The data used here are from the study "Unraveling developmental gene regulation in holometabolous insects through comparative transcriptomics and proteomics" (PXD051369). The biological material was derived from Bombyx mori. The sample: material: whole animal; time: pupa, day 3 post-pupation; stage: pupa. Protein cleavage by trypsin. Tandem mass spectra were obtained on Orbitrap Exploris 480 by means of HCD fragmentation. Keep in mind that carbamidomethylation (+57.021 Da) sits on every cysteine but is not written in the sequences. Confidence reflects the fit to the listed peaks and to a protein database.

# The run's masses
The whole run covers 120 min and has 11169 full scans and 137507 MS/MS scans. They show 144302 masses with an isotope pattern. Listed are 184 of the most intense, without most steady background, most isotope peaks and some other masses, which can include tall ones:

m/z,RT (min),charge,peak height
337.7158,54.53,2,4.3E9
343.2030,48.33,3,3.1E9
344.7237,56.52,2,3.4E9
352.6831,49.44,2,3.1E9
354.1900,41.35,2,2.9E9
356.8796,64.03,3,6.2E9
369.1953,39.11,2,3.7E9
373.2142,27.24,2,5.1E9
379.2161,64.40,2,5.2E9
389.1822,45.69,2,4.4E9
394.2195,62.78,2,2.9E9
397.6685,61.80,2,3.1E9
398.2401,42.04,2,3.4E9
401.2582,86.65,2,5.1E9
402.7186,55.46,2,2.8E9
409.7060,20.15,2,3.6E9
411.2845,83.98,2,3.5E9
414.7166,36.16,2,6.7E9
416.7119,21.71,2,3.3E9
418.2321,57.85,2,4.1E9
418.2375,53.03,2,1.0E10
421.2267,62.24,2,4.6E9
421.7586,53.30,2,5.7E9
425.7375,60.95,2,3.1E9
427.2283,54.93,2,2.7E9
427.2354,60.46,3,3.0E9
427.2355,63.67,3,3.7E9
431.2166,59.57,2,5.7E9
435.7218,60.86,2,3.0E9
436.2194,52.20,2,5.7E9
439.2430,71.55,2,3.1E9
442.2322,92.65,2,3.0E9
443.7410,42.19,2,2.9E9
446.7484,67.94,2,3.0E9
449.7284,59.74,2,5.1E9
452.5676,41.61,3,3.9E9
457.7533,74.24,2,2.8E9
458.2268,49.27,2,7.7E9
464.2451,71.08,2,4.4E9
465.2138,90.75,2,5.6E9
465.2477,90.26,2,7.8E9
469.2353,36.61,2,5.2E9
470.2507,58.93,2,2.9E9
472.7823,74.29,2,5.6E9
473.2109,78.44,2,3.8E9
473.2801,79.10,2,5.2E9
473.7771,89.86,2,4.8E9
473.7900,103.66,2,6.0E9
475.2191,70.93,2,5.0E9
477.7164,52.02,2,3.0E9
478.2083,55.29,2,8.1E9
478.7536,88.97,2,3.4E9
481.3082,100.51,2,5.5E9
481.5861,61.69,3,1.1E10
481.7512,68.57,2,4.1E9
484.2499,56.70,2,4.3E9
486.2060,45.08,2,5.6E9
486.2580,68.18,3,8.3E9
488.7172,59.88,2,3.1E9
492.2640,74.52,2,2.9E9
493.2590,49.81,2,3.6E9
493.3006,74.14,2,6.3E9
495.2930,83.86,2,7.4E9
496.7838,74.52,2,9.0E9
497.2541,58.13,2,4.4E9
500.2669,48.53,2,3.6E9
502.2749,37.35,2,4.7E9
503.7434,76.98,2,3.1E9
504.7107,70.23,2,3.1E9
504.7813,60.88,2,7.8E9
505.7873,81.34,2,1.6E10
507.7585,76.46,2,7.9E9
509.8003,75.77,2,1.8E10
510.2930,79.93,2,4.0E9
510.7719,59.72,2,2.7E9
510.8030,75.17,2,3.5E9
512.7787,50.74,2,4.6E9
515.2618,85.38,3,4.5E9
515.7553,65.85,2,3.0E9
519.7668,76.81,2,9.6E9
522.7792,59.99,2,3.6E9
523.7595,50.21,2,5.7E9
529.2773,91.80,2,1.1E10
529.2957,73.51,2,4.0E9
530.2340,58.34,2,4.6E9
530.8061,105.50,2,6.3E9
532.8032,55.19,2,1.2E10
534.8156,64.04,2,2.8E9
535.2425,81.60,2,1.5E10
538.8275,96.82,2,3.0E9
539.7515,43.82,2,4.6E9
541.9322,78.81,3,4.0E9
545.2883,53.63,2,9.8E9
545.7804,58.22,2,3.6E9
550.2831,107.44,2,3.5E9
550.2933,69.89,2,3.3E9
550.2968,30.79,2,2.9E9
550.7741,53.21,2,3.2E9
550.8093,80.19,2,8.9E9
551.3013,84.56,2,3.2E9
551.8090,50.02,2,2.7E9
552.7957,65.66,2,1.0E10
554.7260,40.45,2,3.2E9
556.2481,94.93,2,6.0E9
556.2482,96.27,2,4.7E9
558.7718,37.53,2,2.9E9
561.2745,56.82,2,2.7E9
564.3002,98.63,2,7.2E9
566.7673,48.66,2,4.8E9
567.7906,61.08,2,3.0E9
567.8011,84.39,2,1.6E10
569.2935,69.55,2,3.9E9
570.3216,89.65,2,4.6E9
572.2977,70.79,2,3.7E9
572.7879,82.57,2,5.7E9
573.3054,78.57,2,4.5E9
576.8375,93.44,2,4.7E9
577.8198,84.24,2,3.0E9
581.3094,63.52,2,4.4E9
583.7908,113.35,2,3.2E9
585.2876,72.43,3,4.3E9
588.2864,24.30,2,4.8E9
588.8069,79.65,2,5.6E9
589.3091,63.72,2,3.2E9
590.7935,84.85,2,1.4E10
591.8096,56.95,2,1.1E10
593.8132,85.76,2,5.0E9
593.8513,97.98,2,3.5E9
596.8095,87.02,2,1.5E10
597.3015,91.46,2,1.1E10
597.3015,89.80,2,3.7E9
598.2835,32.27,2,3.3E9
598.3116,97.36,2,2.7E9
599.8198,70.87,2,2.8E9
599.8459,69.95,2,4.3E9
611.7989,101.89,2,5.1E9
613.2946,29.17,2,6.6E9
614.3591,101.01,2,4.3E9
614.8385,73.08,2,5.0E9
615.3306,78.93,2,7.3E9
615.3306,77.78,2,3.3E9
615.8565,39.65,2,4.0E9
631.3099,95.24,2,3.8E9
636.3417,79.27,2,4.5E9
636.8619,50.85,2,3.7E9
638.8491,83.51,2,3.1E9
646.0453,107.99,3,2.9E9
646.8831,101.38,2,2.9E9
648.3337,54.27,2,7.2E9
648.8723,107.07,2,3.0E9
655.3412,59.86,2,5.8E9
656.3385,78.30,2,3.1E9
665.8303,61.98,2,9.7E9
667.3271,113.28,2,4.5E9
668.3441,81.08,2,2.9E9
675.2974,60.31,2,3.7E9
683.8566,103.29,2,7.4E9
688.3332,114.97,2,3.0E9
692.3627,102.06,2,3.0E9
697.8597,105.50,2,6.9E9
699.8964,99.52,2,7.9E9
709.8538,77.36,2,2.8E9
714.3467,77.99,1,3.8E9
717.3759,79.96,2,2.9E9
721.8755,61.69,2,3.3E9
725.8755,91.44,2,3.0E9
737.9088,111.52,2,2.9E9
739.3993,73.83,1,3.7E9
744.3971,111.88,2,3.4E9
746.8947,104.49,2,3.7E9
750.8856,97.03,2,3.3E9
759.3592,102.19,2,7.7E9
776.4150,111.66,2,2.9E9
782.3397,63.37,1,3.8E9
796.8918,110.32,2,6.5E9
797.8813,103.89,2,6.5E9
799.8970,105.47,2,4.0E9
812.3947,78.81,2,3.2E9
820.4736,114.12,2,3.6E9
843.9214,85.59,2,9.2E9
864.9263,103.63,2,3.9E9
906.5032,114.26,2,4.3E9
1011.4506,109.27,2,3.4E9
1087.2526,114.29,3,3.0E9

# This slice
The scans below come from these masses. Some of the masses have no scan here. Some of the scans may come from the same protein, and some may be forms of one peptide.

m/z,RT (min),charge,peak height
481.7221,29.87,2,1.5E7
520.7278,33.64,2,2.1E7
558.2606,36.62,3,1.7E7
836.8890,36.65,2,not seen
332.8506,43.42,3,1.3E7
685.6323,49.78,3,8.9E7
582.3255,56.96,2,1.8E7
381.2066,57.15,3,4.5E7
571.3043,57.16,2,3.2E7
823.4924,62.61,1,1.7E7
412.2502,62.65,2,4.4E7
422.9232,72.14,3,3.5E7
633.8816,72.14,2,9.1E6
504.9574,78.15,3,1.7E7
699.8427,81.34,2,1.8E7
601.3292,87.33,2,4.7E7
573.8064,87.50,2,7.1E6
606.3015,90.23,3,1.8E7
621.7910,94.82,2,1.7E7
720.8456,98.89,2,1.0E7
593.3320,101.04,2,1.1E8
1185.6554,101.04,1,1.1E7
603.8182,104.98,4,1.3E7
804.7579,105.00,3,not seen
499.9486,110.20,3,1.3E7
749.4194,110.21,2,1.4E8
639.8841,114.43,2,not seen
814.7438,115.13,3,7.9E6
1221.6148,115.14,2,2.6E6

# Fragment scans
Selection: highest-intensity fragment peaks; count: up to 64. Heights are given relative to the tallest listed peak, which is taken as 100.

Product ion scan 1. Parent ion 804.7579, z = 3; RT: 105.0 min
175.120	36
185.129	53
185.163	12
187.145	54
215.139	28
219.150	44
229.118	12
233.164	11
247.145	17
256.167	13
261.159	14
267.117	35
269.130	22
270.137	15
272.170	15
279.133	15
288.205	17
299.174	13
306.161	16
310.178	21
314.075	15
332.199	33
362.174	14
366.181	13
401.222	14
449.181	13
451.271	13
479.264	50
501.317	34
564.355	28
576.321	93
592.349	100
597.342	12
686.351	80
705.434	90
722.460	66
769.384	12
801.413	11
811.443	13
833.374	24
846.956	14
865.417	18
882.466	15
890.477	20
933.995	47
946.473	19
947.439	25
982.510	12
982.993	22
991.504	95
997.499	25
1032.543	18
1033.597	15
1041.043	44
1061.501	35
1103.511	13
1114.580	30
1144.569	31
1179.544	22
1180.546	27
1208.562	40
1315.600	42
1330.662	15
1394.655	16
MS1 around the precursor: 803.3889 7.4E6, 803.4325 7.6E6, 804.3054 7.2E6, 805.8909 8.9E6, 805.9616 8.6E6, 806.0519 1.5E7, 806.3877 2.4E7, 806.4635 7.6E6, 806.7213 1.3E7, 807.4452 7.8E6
Peak identities: 175.120 is y1, 185.129 is b2, 332.199 is b3, 362.174 is int(FVD), 366.181 is int(IDH), 479.264 is int(LIDH), 501.317 is y4, 576.321 is y9^2+, 769.384 is b14-NH3^2+, 811.443 is y13^2+, 846.956 is y14^2+, 890.477 is y15^2+, 933.995 is y16^2+, 982.510 is y17-H2O^2+, 982.993 is y17-NH3^2+, 991.504 is y17^2+, 1041.043 is y18^2+, 1114.580 is y19^2+
First choice: ALFVDSSAELIDHRLEDIVNR
Match probability: 99%

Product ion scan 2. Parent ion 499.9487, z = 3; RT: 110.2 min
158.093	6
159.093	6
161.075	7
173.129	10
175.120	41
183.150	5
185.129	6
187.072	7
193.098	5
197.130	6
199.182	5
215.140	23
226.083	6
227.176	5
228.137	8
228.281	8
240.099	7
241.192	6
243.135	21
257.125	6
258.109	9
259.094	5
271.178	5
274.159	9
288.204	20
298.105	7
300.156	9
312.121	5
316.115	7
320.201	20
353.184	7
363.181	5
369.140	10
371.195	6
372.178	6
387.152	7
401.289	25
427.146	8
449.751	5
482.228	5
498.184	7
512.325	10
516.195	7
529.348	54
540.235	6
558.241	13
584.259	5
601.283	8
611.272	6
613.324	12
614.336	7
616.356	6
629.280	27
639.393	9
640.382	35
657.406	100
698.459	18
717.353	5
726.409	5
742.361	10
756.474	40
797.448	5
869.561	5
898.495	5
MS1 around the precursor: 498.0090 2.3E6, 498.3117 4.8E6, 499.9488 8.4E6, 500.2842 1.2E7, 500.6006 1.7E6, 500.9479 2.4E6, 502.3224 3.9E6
Peak identities: 158.093 is y1-NH3, 175.120 is y1, 185.129 is int(AL), 187.072 is int(AD), 199.182 is int(LL-CO), 215.140 is a2, 227.176 is int(LL), 228.137 is int(VQ), 243.135 is b2, 257.125 is int(QQ), 258.109 is int(ADA), 259.094 is int(EE), 271.178 is y2-NH3, 288.204 is y2, 298.105 is int(EAD-H2O), 300.156 is int(DAL), 316.115 is int(EAD), 371.195 is int(ADAL), 372.178 is b3, 387.152 is int(EADA), 401.289 is y3, 512.325 is y4-NH3, 529.348 is y4, 540.235 is b5-H2O, 558.241 is b5, 601.283 is a6, 611.272 is b6-H2O, 629.280 is b6, 640.382 is y5-NH3, 657.406 is y5, 742.361 is b7, 756.474 is y6, 869.561 is y7
First choice: LEEADALVQQLLR
Match probability: 99%

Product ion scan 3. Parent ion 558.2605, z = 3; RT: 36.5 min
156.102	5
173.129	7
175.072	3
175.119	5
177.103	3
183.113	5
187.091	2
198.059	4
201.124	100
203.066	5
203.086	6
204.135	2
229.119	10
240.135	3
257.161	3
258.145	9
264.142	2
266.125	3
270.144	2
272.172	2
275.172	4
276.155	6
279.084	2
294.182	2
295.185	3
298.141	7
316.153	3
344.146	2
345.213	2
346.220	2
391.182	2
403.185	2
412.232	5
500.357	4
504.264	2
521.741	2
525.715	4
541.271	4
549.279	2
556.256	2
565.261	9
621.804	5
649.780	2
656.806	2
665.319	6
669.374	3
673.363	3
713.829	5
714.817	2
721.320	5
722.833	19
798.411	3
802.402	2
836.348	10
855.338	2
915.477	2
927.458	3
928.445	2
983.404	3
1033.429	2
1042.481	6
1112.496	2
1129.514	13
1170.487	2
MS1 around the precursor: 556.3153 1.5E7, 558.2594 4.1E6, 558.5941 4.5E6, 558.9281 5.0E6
Peak identities: 175.072 is int(DS-CO), 201.124 is a2, 203.066 is int(DS), 229.119 is b2, 257.161 is y2-H2O, 258.145 is y2-NH3, 266.125 is int(HQ), 275.172 is y2, 316.153 is a3, 344.146 is b3, 403.185 is int(DSLS), 412.232 is y3, 521.741 is y8^2+, 541.271 is y4, 556.256 is y9-H2O^2+, 565.261 is y9^2+, 621.804 is y10^2+, 656.806 is y11-NH3^2+, 665.319 is y11^2+, 669.374 is y5, 713.829 is y12-H2O^2+, 722.833 is y12^2+, 798.411 is y6, 927.458 is y7, 1042.481 is y8, 1112.496 is y9-NH3, 1129.514 is y9
First choice: DIDSLSDEEKEHQK
Match probability: 99%
Further peaks fit a co-eluting peptide: M[+15.9949]MDGCLDEK, 2+, precursor 557.71. Ions: 276.155 is y2, 279.084 is b2, 391.182 is y3, 504.264 is y4, 721.320 is y6, 836.348 is y7

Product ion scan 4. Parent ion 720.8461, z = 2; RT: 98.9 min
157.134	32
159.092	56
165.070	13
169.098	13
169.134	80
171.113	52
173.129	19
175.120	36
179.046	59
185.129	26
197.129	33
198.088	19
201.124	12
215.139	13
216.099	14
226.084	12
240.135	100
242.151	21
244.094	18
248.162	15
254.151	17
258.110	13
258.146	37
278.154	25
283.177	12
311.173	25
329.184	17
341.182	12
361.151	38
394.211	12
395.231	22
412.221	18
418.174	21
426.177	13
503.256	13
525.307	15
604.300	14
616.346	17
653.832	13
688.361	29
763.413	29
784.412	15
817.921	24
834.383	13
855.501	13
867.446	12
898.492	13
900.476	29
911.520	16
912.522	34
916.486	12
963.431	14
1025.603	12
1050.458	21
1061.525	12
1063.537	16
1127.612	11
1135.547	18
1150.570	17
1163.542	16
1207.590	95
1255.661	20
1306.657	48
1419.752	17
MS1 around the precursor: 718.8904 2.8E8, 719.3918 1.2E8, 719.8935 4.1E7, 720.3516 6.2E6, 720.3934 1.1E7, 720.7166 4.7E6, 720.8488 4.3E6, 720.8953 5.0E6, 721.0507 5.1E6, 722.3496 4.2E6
Peak identities: none
First choice: no peptide assigned

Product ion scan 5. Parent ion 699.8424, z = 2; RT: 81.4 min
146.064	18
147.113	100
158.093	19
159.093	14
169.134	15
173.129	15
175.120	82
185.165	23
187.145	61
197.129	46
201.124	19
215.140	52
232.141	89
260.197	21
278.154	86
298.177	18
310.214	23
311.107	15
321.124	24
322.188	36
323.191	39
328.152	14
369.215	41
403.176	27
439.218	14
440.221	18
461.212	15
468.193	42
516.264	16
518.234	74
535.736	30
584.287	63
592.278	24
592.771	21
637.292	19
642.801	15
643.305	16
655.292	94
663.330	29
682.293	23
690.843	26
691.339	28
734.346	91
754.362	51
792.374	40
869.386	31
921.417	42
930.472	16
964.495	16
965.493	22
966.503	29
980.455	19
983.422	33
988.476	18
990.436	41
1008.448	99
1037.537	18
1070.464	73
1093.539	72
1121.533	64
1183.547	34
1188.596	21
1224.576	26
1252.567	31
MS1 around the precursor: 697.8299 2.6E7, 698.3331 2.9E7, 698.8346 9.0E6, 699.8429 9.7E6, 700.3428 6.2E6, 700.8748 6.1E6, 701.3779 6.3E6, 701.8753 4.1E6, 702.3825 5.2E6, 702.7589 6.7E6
Peak identities: 147.113 is y1, 278.154 is y2, 403.176 is b3, 461.212 is b7^2+, 516.264 is b4, 663.330 is b5, 690.843 is precursor-H2O^2+, 691.339 is precursor-H2O^2+ iso1, 792.374 is b6, 921.417 is b7, 980.455 is a8, 990.436 is b8-H2O, 1008.448 is b8, 1093.539 is a9, 1121.533 is b9, 1224.576 is y10-H2O, 1252.567 is b10
First choice: RMDIFEESIMK
Match probability: 99%

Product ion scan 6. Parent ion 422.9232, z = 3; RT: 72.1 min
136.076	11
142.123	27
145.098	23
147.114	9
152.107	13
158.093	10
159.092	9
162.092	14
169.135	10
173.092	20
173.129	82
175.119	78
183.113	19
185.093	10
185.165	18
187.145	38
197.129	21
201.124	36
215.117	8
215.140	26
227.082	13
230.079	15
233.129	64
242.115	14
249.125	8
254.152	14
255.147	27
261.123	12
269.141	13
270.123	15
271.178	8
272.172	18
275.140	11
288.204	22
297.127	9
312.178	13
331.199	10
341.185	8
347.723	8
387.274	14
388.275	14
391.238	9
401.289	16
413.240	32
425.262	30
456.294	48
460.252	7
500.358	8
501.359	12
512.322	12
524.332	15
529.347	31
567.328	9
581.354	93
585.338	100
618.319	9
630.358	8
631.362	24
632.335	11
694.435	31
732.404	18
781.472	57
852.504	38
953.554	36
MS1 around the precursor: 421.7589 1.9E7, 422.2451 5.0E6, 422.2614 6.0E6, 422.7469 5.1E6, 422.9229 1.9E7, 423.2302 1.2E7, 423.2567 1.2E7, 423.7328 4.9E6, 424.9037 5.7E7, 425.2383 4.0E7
Peak identities: 158.093 is y1-NH3, 175.119 is y1, 187.145 is a2, 197.129 is b2-H2O, 215.140 is b2, 312.178 is y2, 347.723 is y6^2+, 391.238 is y7^2+, 425.262 is y3, 524.332 is y4, 581.354 is y5, 694.435 is y6, 781.472 is y7, 852.504 is y8, 953.554 is y9
First choice: LTVTASLGVIHR
Match probability: 99%

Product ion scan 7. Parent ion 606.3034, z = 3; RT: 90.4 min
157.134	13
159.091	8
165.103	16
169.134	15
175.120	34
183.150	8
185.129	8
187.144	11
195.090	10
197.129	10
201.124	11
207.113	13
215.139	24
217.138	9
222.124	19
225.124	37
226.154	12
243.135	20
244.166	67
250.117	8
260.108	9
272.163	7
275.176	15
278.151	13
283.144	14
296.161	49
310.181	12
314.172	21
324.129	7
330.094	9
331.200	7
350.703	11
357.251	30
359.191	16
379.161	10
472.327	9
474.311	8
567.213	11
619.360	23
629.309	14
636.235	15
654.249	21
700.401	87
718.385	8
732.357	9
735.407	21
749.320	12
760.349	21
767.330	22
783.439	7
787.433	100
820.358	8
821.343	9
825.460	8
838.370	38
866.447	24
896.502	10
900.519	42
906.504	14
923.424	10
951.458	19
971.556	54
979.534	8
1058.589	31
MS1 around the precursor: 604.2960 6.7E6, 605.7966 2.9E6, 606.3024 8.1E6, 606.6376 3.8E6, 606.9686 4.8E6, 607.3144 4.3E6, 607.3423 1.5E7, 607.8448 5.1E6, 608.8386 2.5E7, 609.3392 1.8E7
Peak identities: 195.090 is b2, 226.154 is y2-H2O, 244.166 is y2, 272.163 is int(SLA), 324.129 is b3, 357.251 is y3, 379.161 is int(QSY), 567.213 is b5, 636.235 is b6-H2O, 654.249 is b6, 718.385 is y6-NH3, 735.407 is y6, 749.320 is b7-H2O, 767.330 is b7, 820.358 is b8-H2O, 821.343 is b8-NH3, 838.370 is b8, 866.447 is y7, 951.458 is b9, 979.534 is y8
First choice: GHENESLALMQSYLPK
Match probability: 99%

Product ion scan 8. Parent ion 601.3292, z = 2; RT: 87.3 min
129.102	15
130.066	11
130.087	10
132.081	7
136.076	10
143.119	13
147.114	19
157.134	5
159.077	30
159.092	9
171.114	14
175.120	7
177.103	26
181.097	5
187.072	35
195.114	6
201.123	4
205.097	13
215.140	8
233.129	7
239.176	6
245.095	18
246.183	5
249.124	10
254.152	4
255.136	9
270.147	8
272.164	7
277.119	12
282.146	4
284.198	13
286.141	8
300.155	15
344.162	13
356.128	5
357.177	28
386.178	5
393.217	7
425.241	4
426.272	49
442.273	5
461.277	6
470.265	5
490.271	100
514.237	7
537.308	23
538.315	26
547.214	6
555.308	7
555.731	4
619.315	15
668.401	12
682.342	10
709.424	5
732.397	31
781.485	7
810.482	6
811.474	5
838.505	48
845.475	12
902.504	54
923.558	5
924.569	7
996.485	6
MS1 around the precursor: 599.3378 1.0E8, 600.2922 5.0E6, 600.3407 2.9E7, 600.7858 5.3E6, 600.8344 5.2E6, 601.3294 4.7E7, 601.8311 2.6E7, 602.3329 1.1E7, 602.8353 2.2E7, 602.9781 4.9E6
Peak identities: 129.102 is y1-H2O, 130.087 is y1-NH3, 143.119 is int(IG-CO), 147.114 is y1, 159.077 is a2, 171.114 is int(IG), 187.072 is b2, 245.095 is int(PM[+15.9949]), 246.183 is y2, 272.164 is a3, 282.146 is b3-H2O, 284.198 is int(IGL), 300.155 is b3, 344.162 is int(PM[+15.9949]V), 357.177 is b4, 393.217 is y3, 426.272 is y4-CH4SO, 470.265 is b5, 490.271 is y4, 619.315 is y5, 668.401 is y6-CH4SO, 732.397 is y6, 781.485 is y7-CH4SO, 838.505 is y8-CH4SO, 845.475 is y7, 902.504 is y8
First choice: DAIGLLEPM[+15.9949]VK
Match probability: 99%

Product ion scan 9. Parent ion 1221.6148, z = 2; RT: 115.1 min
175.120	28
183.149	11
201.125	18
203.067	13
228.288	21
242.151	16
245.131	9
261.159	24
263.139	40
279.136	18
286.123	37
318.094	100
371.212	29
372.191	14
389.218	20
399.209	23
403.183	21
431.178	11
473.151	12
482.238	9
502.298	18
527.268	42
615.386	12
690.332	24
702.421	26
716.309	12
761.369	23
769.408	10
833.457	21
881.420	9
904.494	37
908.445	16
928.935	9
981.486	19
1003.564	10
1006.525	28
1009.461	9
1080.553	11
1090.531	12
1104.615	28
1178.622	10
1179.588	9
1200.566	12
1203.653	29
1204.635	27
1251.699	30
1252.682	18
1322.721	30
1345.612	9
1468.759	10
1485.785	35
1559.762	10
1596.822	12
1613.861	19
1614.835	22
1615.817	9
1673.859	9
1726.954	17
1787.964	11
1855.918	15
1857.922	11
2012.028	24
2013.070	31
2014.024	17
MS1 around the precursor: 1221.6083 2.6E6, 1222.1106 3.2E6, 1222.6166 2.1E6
Peak identities: 201.125 is int(TV), 203.067 is b2, 242.151 is int(LQ), 245.131 is int(ML), 261.159 is y2, 286.123 is int(PGM), 318.094 is b3, 372.191 is y3-NH3, 389.218 is y3, 399.209 is int(IPGM), 403.183 is a4, 431.178 is b4, 502.298 is y4, 527.268 is int(PGMLQ), 615.386 is y5, 690.332 is int(PGMLQY), 702.421 is y6, 716.309 is b7, 833.457 is y7, 904.494 is y8, 1003.564 is y9, 1006.525 is y18^2+, 1104.615 is y10, 1251.699 is y11, 1322.721 is y12, 1468.759 is y13-NH3, 1485.785 is y13, 1596.822 is y14-NH3, 1613.861 is y14, 1726.954 is y15, 2012.028 is y18
First choice: SDDIPGMLQYAFTVAMSLLQNK
Match probability: 90%

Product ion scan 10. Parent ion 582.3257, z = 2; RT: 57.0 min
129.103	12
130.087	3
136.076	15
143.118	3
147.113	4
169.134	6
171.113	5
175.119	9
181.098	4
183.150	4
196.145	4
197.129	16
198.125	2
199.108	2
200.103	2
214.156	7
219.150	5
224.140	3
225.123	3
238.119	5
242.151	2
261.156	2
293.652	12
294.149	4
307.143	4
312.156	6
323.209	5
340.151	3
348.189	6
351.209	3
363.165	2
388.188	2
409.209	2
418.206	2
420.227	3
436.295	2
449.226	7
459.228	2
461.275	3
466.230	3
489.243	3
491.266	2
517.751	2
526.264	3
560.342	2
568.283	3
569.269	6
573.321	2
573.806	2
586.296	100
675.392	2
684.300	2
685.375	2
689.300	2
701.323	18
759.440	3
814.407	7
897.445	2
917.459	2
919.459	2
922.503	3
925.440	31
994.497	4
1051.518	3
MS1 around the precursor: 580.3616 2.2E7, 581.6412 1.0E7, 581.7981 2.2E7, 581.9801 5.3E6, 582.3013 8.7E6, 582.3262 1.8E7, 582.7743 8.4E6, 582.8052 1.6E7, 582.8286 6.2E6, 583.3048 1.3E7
Peak identities: 129.103 is y1-H2O, 130.087 is y1-NH3, 136.076 is immonium Y, 147.113 is y1, 200.103 is int(AQ), 214.156 is a2, 224.140 is b2-H2O, 225.123 is b2-NH3, 242.151 is b2, 261.156 is y2, 348.189 is y3, 363.165 is int(YAQ), 388.188 is b3-NH3, 459.228 is b4-NH3, 461.275 is y4, 560.342 is y5, 573.321 is precursor-H2O^2+, 586.296 is b5-H2O, 685.375 is b6-H2O, 759.440 is y7, 922.503 is y8
First choice: QLYAQVISNK
Match probability: 99%

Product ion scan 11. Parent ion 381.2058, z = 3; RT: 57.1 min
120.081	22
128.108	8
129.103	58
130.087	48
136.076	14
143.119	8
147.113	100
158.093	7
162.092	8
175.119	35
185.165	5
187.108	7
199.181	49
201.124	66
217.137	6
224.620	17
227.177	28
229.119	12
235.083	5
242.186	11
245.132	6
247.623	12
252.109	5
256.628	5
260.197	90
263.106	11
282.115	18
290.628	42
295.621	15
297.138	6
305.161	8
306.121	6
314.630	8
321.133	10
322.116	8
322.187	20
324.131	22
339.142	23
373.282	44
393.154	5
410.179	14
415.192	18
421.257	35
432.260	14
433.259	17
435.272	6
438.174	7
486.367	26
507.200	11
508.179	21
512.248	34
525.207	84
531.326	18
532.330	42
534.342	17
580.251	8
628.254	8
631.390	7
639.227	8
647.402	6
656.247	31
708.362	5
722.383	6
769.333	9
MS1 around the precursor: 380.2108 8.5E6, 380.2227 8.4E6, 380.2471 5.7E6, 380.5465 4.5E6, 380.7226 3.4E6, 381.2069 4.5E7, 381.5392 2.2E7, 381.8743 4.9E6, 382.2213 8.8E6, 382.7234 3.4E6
Peak identities: 129.103 is y1-H2O, 130.087 is y1-NH3, 147.113 is y1, 199.181 is int(LI-CO), 217.137 is int(ML-CO), 227.177 is int(LI), 242.186 is y2-H2O, 245.132 is int(ML), 252.109 is int(NH), 260.197 is y2, 263.106 is b5^2+, 321.133 is b3-H2O, 322.116 is b3-NH3, 324.131 is int(HAD), 339.142 is b3, 373.282 is y3, 393.154 is b4-NH3, 410.179 is b4, 438.174 is int(NHAD), 486.367 is y4, 507.200 is b5-H2O, 508.179 is b5-NH3, 525.207 is b5, 628.254 is a6, 639.227 is b6-NH3, 656.247 is b6, 769.333 is b7
First choice: SNHADMLILK
Match probability: 99%

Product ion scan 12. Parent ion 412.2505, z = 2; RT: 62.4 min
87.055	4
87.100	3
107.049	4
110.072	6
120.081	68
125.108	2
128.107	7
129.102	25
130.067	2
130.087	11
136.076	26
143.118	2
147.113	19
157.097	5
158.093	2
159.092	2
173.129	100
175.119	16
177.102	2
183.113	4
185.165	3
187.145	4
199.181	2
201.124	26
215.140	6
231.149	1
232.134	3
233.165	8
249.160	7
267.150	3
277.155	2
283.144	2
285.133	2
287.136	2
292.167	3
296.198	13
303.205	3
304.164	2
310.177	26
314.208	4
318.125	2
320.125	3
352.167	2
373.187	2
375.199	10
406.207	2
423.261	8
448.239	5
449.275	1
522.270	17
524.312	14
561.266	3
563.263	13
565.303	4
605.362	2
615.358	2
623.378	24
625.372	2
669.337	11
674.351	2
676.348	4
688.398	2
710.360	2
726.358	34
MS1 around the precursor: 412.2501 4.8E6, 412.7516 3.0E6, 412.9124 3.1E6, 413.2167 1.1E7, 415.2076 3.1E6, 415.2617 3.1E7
Peak identities: 129.102 is y1-H2O, 130.087 is y1-NH3, 136.076 is immonium Y, 147.113 is y1, 173.129 is a2, 183.113 is b2-H2O, 187.145 is int(TL-CO), 201.124 is b2, 215.140 is int(TL), 249.160 is int(LY-CO), 277.155 is int(LY), 292.167 is y2-H2O, 296.198 is int(LVT-H2O), 310.177 is y2, 314.208 is int(LVT), 423.261 is y3, 524.312 is y4, 605.362 is y5-H2O, 623.378 is y5
First choice: SLVTLYK
Match probability: 98%
Further peaks fit a co-eluting peptide: VGFFAER, 2+, precursor 413.22. Ions: 157.097 is b2, 175.119 is y1, 304.164 is b3, 375.199 is y3, 522.270 is b5, 669.337 is y5, 726.358 is y6

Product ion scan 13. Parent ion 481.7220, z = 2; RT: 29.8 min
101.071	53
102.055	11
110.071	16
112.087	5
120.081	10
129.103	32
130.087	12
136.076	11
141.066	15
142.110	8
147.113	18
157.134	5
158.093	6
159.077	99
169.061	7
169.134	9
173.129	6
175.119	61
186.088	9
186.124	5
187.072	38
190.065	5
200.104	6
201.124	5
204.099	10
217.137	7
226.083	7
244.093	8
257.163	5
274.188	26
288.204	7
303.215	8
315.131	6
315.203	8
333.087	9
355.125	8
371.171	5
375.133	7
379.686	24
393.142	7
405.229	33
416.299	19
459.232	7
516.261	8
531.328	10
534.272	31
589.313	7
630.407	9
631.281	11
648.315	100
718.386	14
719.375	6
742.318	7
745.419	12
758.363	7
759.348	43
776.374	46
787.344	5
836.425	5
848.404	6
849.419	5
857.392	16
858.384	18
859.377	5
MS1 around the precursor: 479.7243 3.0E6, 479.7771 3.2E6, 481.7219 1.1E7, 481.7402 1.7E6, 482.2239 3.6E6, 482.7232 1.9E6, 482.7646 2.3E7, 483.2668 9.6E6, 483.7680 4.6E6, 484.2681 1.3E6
Peak identities: 101.071 is immonium Q, 102.055 is immonium E, 112.087 is immonium R-NH3, 158.093 is y1-NH3, 159.077 is a2, 169.061 is b2-H2O, 175.119 is y1, 187.072 is b2, 200.104 is int(AQ), 226.083 is int(NE-H2O), 244.093 is int(NE), 257.163 is y2-NH3, 274.188 is y2, 315.131 is b3, 375.133 is int(NEM), 379.686 is y6-H2O^2+, 405.229 is y3, 516.261 is y4-H2O, 534.272 is y4, 648.315 is y5, 758.363 is y6-H2O, 759.348 is y6-NH3, 776.374 is y6
First choice: DAQNEMVR
Match probability: 99%

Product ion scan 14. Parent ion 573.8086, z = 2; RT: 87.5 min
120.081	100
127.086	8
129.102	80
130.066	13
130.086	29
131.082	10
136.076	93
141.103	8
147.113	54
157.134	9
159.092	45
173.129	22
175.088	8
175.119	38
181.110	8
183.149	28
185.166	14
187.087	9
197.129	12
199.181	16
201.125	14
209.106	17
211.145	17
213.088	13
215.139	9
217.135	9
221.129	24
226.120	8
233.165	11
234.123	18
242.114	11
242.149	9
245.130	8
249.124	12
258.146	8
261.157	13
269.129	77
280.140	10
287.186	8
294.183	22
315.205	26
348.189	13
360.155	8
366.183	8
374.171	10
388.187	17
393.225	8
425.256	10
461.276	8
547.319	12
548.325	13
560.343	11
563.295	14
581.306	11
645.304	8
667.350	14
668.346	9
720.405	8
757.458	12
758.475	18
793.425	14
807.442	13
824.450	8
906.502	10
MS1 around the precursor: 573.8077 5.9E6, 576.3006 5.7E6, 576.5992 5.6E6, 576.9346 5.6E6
Against scan 10, the neutral mass is about 17.03 Da lighter. Shared peaks include scan 10's y1, y2, y3, y4 and y5.
Peak identities: 129.102 is y1-H2O, 130.086 is y1-NH3, 136.076 is immonium Y, 147.113 is y1, 197.129 is a2, 261.157 is y2, 348.189 is y3, 388.187 is b3, 461.276 is y4, 560.343 is y5, 668.346 is b6-H2O
First choice: [-17.0265]-QLYAQVISNK
Match probability: 90%
Further peaks fit a co-eluting peptide: HAAISTLLDKPFEFK, 3+, precursor 572.98. Ions: 209.106 is b2, 280.140 is b3, 294.183 is y2, 393.225 is b4, 581.306 is b6, 667.350 is y5

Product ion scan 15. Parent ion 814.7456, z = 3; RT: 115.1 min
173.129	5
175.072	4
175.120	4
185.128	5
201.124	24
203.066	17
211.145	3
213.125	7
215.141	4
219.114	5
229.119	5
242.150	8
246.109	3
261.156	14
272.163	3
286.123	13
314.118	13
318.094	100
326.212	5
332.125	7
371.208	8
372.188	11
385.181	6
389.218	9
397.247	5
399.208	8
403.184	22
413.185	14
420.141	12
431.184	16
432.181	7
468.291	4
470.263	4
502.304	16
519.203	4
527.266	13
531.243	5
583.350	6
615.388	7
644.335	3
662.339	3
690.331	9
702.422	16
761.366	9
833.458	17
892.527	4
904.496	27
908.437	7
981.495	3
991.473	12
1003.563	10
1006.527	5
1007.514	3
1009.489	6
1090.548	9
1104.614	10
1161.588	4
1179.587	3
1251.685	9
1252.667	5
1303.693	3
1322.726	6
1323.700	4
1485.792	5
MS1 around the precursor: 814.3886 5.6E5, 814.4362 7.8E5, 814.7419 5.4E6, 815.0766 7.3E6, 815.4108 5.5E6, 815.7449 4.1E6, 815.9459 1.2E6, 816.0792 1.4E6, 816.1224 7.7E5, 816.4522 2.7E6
The same neutral mass as scan 9, in a different charge state and at about the same time. The peaks in common include that scan's y7, y8, y9, y10, y11, y12, y13 and y18^2+.
Peak identities: 173.129 is int(TV-CO), 175.072 is a2, 201.124 is int(TV), 203.066 is b2, 211.145 is int(IP), 219.114 is int(AF), 229.119 is int(DI), 242.150 is int(LQ), 261.156 is y2, 272.163 is int(TVA), 286.123 is int(PGM), 318.094 is b3, 371.208 is y3-H2O, 372.188 is y3-NH3, 389.218 is y3, 399.208 is int(IPGM), 403.184 is a4, 431.184 is b4, 502.304 is y4, 527.266 is int(PGMLQ), 615.388 is y5, 690.331 is int(PGMLQY), 702.422 is y6, 833.458 is y7, 904.496 is y8, 1003.563 is y9, 1006.527 is y18^2+, 1104.614 is y10, 1251.685 is y11, 1322.726 is y12, 1485.792 is y13
First choice: SDDIPGMLQYAFTVAMSLLQNK
Match probability: 90%

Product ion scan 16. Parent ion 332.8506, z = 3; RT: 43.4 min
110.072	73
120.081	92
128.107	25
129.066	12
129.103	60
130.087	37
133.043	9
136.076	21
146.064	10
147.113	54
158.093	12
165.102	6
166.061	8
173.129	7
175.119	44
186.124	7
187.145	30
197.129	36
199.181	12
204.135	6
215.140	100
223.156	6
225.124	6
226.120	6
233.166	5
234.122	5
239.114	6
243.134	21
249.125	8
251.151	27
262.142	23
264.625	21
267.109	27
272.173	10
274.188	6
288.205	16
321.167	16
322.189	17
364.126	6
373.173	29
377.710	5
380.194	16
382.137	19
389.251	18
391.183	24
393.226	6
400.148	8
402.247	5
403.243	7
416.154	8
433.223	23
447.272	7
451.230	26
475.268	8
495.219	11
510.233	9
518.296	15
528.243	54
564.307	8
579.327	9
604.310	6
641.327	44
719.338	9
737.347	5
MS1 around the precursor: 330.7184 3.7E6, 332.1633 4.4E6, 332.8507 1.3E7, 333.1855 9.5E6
Peak identities: 110.072 is immonium H, 129.103 is y1-H2O, 130.087 is y1-NH3, 147.113 is y1, 215.140 is a2, 223.156 is int(LH-CO), 225.124 is b2-H2O, 239.114 is int(HE-CO), 243.134 is b2, 251.151 is int(LH), 262.142 is y2, 264.625 is y4^2+, 267.109 is int(HE), 321.167 is y5^2+, 364.126 is int(HED-H2O), 373.173 is y3-H2O, 377.710 is y6^2+, 380.194 is int(LHE), 382.137 is int(HED), 391.183 is y3, 433.223 is y7-H2O^2+, 495.219 is int(LHED), 510.233 is y4-H2O, 528.243 is y4, 641.327 is y5
First choice: IEILHEDK
Match probability: 99%

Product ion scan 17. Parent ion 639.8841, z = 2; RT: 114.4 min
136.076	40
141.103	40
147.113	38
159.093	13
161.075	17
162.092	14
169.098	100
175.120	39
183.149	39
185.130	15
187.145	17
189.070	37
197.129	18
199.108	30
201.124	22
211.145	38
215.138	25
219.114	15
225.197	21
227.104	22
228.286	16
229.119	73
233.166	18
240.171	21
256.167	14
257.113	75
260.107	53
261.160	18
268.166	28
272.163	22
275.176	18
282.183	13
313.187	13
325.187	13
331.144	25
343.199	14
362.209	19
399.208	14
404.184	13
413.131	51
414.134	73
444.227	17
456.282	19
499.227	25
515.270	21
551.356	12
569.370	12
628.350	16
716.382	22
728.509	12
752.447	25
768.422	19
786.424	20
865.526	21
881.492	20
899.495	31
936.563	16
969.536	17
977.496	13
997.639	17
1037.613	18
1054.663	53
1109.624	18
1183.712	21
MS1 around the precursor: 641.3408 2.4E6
Peak identities: 175.120 is y1, 325.187 is b4-H2O, 343.199 is b4, 752.447 is y6, 865.526 is y7, 936.563 is y8, 1037.613 is y9
First choice: AAVTALGFLLFR
Match probability: 90%

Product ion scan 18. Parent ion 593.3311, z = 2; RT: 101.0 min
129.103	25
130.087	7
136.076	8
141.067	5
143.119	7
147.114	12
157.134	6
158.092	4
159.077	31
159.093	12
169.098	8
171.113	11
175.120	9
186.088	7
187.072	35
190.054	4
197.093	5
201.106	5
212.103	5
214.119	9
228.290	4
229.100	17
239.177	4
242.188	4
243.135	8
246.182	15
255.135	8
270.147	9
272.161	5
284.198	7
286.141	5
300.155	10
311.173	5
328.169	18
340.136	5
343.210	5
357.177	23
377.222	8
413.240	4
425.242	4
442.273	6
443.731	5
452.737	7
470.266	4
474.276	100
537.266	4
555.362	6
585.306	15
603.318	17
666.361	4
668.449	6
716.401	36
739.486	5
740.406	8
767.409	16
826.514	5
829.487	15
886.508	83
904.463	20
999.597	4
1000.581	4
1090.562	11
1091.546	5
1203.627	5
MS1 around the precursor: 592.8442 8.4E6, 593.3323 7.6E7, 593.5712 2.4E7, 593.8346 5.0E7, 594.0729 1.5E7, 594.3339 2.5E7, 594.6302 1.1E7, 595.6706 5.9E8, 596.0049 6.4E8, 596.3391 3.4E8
Against scan 8, the neutral mass is about 16.00 Da lighter. The peaks in common include scan 8's b2, b3, b4, b5, y1 and y2. Shifted by that mass: scan 8's y3 to 377.222, y4 to 474.276, y5 to 603.318, y6 to 716.401, y7 to 829.487.
Peak identities: 129.103 is y1-H2O, 130.087 is y1-NH3, 143.119 is int(IG-CO), 147.114 is y1, 159.077 is a2, 171.113 is int(IG), 187.072 is b2, 201.106 is int(PM-CO), 229.100 is int(PM), 243.135 is int(LE), 246.182 is y2, 272.161 is a3, 284.198 is int(IGL), 300.155 is b3, 328.169 is int(PMV), 357.177 is b4, 377.222 is y3, 413.240 is int(GLLE), 470.266 is b5, 474.276 is y4, 585.306 is y5-H2O, 603.318 is y5, 716.401 is y6, 829.487 is y7, 886.508 is y8, 999.597 is y9
First choice: DAIGLLEPMVK
Match probability: 99%
Further peaks fit a co-eluting peptide: VNAALKDQLDVLWHTTNLYR, 4+, precursor 593.32. Ions: 175.120 is y1, 214.119 is b2, 666.361 is y5, 767.409 is y6, 904.463 is y7, 1203.627 is y9

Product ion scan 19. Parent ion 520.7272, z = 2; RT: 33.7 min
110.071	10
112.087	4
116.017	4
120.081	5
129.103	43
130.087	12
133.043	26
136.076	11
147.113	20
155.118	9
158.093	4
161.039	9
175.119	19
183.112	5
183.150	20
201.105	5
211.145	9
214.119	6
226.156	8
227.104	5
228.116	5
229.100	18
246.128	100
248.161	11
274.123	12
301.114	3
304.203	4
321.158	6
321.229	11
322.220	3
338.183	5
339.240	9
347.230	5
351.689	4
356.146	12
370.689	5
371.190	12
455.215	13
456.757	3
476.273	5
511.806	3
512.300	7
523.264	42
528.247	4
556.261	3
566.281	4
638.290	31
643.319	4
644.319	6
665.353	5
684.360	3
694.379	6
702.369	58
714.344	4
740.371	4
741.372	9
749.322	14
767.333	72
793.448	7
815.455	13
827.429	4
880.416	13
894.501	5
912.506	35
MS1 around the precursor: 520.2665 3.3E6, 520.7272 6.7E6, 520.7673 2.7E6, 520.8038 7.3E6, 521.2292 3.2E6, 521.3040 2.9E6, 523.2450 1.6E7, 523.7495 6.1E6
Peak identities: 112.087 is immonium R-NH3, 133.043 is a1, 136.076 is immonium Y, 158.093 is y1-NH3, 175.119 is y1, 246.128 is a2, 274.123 is b2, 301.114 is int(DGQ), 321.158 is y2-NH3, 338.183 is y2, 523.264 is y4, 638.290 is y5, 749.322 is y6-H2O, 767.333 is y6, 880.416 is y7
First choice: CLEDGQYR
Match probability: 99%
Further peaks fit a co-eluting peptide: KPLPEEVTK, 2+, precursor 520.80. Ions: 147.113 is y1, 226.156 is b2, 248.161 is y2, 339.240 is b3, 347.230 is y3, 476.273 is y4, 694.379 is b6, 702.369 is y6, 793.448 is b7, 815.455 is y7, 894.501 is b8, 912.506 is y8

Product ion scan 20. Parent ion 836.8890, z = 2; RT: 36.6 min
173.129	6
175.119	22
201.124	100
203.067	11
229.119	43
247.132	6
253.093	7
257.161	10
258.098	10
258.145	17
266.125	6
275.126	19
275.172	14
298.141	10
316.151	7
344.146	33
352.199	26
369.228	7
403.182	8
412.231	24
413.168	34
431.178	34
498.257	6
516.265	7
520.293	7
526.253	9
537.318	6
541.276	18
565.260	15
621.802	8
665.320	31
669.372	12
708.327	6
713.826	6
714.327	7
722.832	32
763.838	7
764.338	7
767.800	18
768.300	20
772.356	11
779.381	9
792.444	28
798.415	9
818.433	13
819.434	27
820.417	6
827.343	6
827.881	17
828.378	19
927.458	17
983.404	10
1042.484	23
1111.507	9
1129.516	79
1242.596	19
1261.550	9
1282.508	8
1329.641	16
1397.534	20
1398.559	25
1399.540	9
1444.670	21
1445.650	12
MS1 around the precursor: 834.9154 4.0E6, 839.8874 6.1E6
The same neutral mass as scan 3, in a different charge state and at about the same time. Shared peaks include scan 3's y6, y7, y8, y9, y9^2+, y10^2+, y11^2+ and y12^2+.
Peak identities: 201.124 is a2, 203.067 is int(DS), 229.119 is b2, 257.161 is y2-H2O, 258.145 is y2-NH3, 266.125 is int(HQ), 275.172 is y2, 316.151 is a3, 344.146 is b3, 403.182 is a4, 412.231 is y3, 413.168 is b4-H2O, 431.178 is b4, 526.253 is b5-H2O, 541.276 is y4, 565.260 is y9^2+, 621.802 is y10^2+, 665.320 is y11^2+, 669.372 is y5, 713.826 is y12-H2O^2+, 714.327 is y12-NH3^2+, 722.832 is y12^2+, 763.838 is b13^2+, 764.338 is b13^2+ iso1, 779.381 is y13^2+, 798.415 is y6, 827.881 is precursor-H2O^2+, 828.378 is precursor-NH3^2+, 927.458 is y7, 1042.484 is y8, 1111.507 is y9-H2O, 1129.516 is y9, 1242.596 is y10, 1261.550 is b11, 1329.641 is y11, 1444.670 is y12
First choice: DIDSLSDEEKEHQK
Match probability: 99%

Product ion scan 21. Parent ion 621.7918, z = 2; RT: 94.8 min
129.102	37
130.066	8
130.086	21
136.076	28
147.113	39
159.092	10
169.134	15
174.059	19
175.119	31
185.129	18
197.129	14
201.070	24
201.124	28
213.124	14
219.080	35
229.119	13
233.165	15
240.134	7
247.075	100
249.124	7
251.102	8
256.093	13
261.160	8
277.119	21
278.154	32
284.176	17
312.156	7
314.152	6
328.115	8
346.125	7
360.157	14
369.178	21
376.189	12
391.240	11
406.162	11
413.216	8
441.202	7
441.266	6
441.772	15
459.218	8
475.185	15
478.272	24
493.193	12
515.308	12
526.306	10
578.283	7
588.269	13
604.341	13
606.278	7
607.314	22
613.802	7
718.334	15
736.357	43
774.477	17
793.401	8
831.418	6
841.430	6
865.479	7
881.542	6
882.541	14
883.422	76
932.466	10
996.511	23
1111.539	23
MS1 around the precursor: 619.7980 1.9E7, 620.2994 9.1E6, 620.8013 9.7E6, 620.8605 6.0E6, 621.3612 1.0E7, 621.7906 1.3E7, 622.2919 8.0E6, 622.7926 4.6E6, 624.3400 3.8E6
Against scan 5, this peptide measures about 156.10 Da lighter. The peaks in common include that scan's y1 and y2. Shifted by that mass: scan 5's b3 to 247.075 (b2 here), b4 to 360.157 (b3 here).
Peak identities: 129.102 is y1-H2O, 130.086 is y1-NH3, 147.113 is y1, 201.124 is int(SI), 219.080 is a2, 229.119 is int(DI), 233.165 is int(IF-CO), 247.075 is b2, 249.124 is int(FE-CO), 261.160 is int(IF), 277.119 is int(FE), 278.154 is y2, 328.115 is int(EES-H2O), 346.125 is int(EES), 360.157 is b3, 376.189 is int(DIF), 391.240 is y3, 406.162 is int(FEE), 478.272 is y4, 493.193 is int(FEES), 607.314 is y5, 736.357 is y6, 883.422 is y7, 996.511 is y8, 1111.539 is y9
First choice: MDIFEESIMK
Match probability: 99%

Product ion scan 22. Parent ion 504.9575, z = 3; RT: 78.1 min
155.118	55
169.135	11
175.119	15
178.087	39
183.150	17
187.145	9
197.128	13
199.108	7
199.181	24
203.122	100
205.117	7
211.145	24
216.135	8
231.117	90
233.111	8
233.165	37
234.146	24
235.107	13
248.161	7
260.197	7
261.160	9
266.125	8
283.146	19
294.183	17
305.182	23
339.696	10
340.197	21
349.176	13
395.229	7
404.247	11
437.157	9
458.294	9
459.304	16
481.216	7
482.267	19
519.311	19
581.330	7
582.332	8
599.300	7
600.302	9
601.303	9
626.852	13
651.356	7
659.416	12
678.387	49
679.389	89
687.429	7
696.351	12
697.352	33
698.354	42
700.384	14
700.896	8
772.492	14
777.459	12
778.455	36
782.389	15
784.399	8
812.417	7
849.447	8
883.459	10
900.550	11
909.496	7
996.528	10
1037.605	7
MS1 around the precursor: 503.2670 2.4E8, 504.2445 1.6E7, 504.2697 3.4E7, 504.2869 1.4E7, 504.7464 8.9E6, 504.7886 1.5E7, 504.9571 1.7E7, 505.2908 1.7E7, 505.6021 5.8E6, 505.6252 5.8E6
Peak identities: 216.135 is y2-H2O, 233.165 is a2, 234.146 is y2, 261.160 is b2, 305.182 is y3, 404.247 is y4, 519.311 is y10^2+, 626.852 is y12^2+, 659.416 is y7, 700.384 is y13^2+, 772.492 is y8, 900.550 is y9, 996.528 is b9, 1037.605 is y10
First choice: IFSQHQLAALVASK
Match probability: 99%

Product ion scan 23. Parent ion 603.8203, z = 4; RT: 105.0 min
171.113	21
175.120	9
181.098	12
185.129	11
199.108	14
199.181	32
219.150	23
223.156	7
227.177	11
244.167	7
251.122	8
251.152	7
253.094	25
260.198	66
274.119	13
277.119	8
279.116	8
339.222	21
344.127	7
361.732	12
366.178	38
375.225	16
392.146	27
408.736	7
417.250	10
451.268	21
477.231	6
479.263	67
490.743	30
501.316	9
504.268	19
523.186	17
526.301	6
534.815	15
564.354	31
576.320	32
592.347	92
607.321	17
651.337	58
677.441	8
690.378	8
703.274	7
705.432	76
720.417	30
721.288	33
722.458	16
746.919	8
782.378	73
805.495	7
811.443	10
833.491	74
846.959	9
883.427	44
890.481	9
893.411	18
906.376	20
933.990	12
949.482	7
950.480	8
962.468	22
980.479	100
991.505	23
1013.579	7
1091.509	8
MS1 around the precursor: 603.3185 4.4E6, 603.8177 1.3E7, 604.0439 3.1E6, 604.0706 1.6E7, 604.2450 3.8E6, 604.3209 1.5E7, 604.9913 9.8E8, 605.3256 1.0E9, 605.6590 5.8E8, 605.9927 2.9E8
Same neutral mass as scan 1, at another charge and at about the same time. The peaks in common include scan 1's y1, y4, y9^2+, y13^2+, y14^2+, y15^2+, y16^2+ and y17^2+.
Peak identities: 175.120 is y1, 185.129 is b2, 501.316 is y4, 576.320 is y9^2+, 690.378 is y11^2+, 746.919 is y12^2+, 811.443 is y13^2+, 846.959 is y14^2+, 890.481 is y15^2+, 933.990 is y16^2+, 991.505 is y17^2+
First choice: ALFVDSSAELIDHRLEDIVNR
Match probability: 90%

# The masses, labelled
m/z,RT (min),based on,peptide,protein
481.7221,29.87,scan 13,DAQNEMVR,26S proteasome non-ATPase regulatory subunit 1 (A0A8R2AM35)
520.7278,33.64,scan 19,CLEDGQYR,26S proteasome non-ATPase regulatory subunit 1 (A0A8R2AM35)
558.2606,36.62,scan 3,DIDSLSDEEKEHQK,26S proteasome non-ATPase regulatory subunit 1 (A0A8R2AM35)
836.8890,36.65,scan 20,DIDSLSDEEKEHQK,26S proteasome non-ATPase regulatory subunit 1 (A0A8R2AM35)
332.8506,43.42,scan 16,IEILHEDK,26S proteasome non-ATPase regulatory subunit 1 (A0A8R2AM35)
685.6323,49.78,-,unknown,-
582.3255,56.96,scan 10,QLYAQVISNK,26S proteasome non-ATPase regulatory subunit 1 (A0A8R2AM35)
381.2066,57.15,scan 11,SNHADMLILK,26S proteasome non-ATPase regulatory subunit 1 (A0A8R2AM35)
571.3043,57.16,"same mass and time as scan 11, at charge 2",SNHADMLILK,26S proteasome non-ATPase regulatory subunit 1 (A0A8R2AM35)
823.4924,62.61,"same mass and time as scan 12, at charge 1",SLVTLYK,26S proteasome non-ATPase regulatory subunit 1 (A0A8R2AM35)
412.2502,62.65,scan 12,SLVTLYK,26S proteasome non-ATPase regulatory subunit 1 (A0A8R2AM35)
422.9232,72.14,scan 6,LTVTASLGVIHR,26S proteasome non-ATPase regulatory subunit 1 (A0A8R2AM35)
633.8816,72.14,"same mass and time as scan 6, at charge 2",LTVTASLGVIHR,26S proteasome non-ATPase regulatory subunit 1 (A0A8R2AM35)
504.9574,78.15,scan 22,IFSQHQLAALVASK,26S proteasome non-ATPase regulatory subunit 1 (A0A8R2AM35)
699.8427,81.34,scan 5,RMDIFEESIMK,26S proteasome non-ATPase regulatory subunit 1 (A0A8R2AM35)
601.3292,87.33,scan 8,DAIGLLEPM[+15.9949]VK,26S proteasome non-ATPase regulatory subunit 1 (A0A8R2AM35)
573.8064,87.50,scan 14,[-17.0265]-QLYAQVISNK,26S proteasome non-ATPase regulatory subunit 1 (A0A8R2AM35)
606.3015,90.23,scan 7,GHENESLALMQSYLPK,26S proteasome non-ATPase regulatory subunit 1 (A0A8R2AM35)
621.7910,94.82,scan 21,MDIFEESIMK,26S proteasome non-ATPase regulatory subunit 1 (A0A8R2AM35)
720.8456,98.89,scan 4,unknown,-
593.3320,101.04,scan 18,DAIGLLEPMVK,26S proteasome non-ATPase regulatory subunit 1 (A0A8R2AM35)
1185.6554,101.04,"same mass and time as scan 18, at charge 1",DAIGLLEPMVK,26S proteasome non-ATPase regulatory subunit 1 (A0A8R2AM35)
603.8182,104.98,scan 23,ALFVDSSAELIDHRLEDIVNR,26S proteasome non-ATPase regulatory subunit 1 (A0A8R2AM35)
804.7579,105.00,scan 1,ALFVDSSAELIDHRLEDIVNR,26S proteasome non-ATPase regulatory subunit 1 (A0A8R2AM35)
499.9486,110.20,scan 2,LEEADALVQQLLR,26S proteasome non-ATPase regulatory subunit 1 (A0A8R2AM35)
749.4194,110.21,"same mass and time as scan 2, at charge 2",LEEADALVQQLLR,26S proteasome non-ATPase regulatory subunit 1 (A0A8R2AM35)
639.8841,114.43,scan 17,AAVTALGFLLFR,26S proteasome non-ATPase regulatory subunit 1 (A0A8R2AM35)
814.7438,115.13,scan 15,SDDIPGMLQYAFTVAMSLLQNK,26S proteasome non-ATPase regulatory subunit 1 (A0A8R2AM35)
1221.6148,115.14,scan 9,SDDIPGMLQYAFTVAMSLLQNK,26S proteasome non-ATPase regulatory subunit 1 (A0A8R2AM35)

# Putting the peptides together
- Scans 1, 2, 3, 5, 6, 7, 8, 9, 10, 11, 12, 13, 14, 15, 16, 17, 18, 19, 20, 21, 22 and 23: 17 peptides of 26S proteasome non-ATPase regulatory subunit 1 (A0A8R2AM35). These scans cover residues 46-67, 115-135, 140-147, 158-190, 199-205, 311-324, 349-358, 406-433, 471-478, 564-576, 621-632, 671-681 and 716-725 of its 995 residues.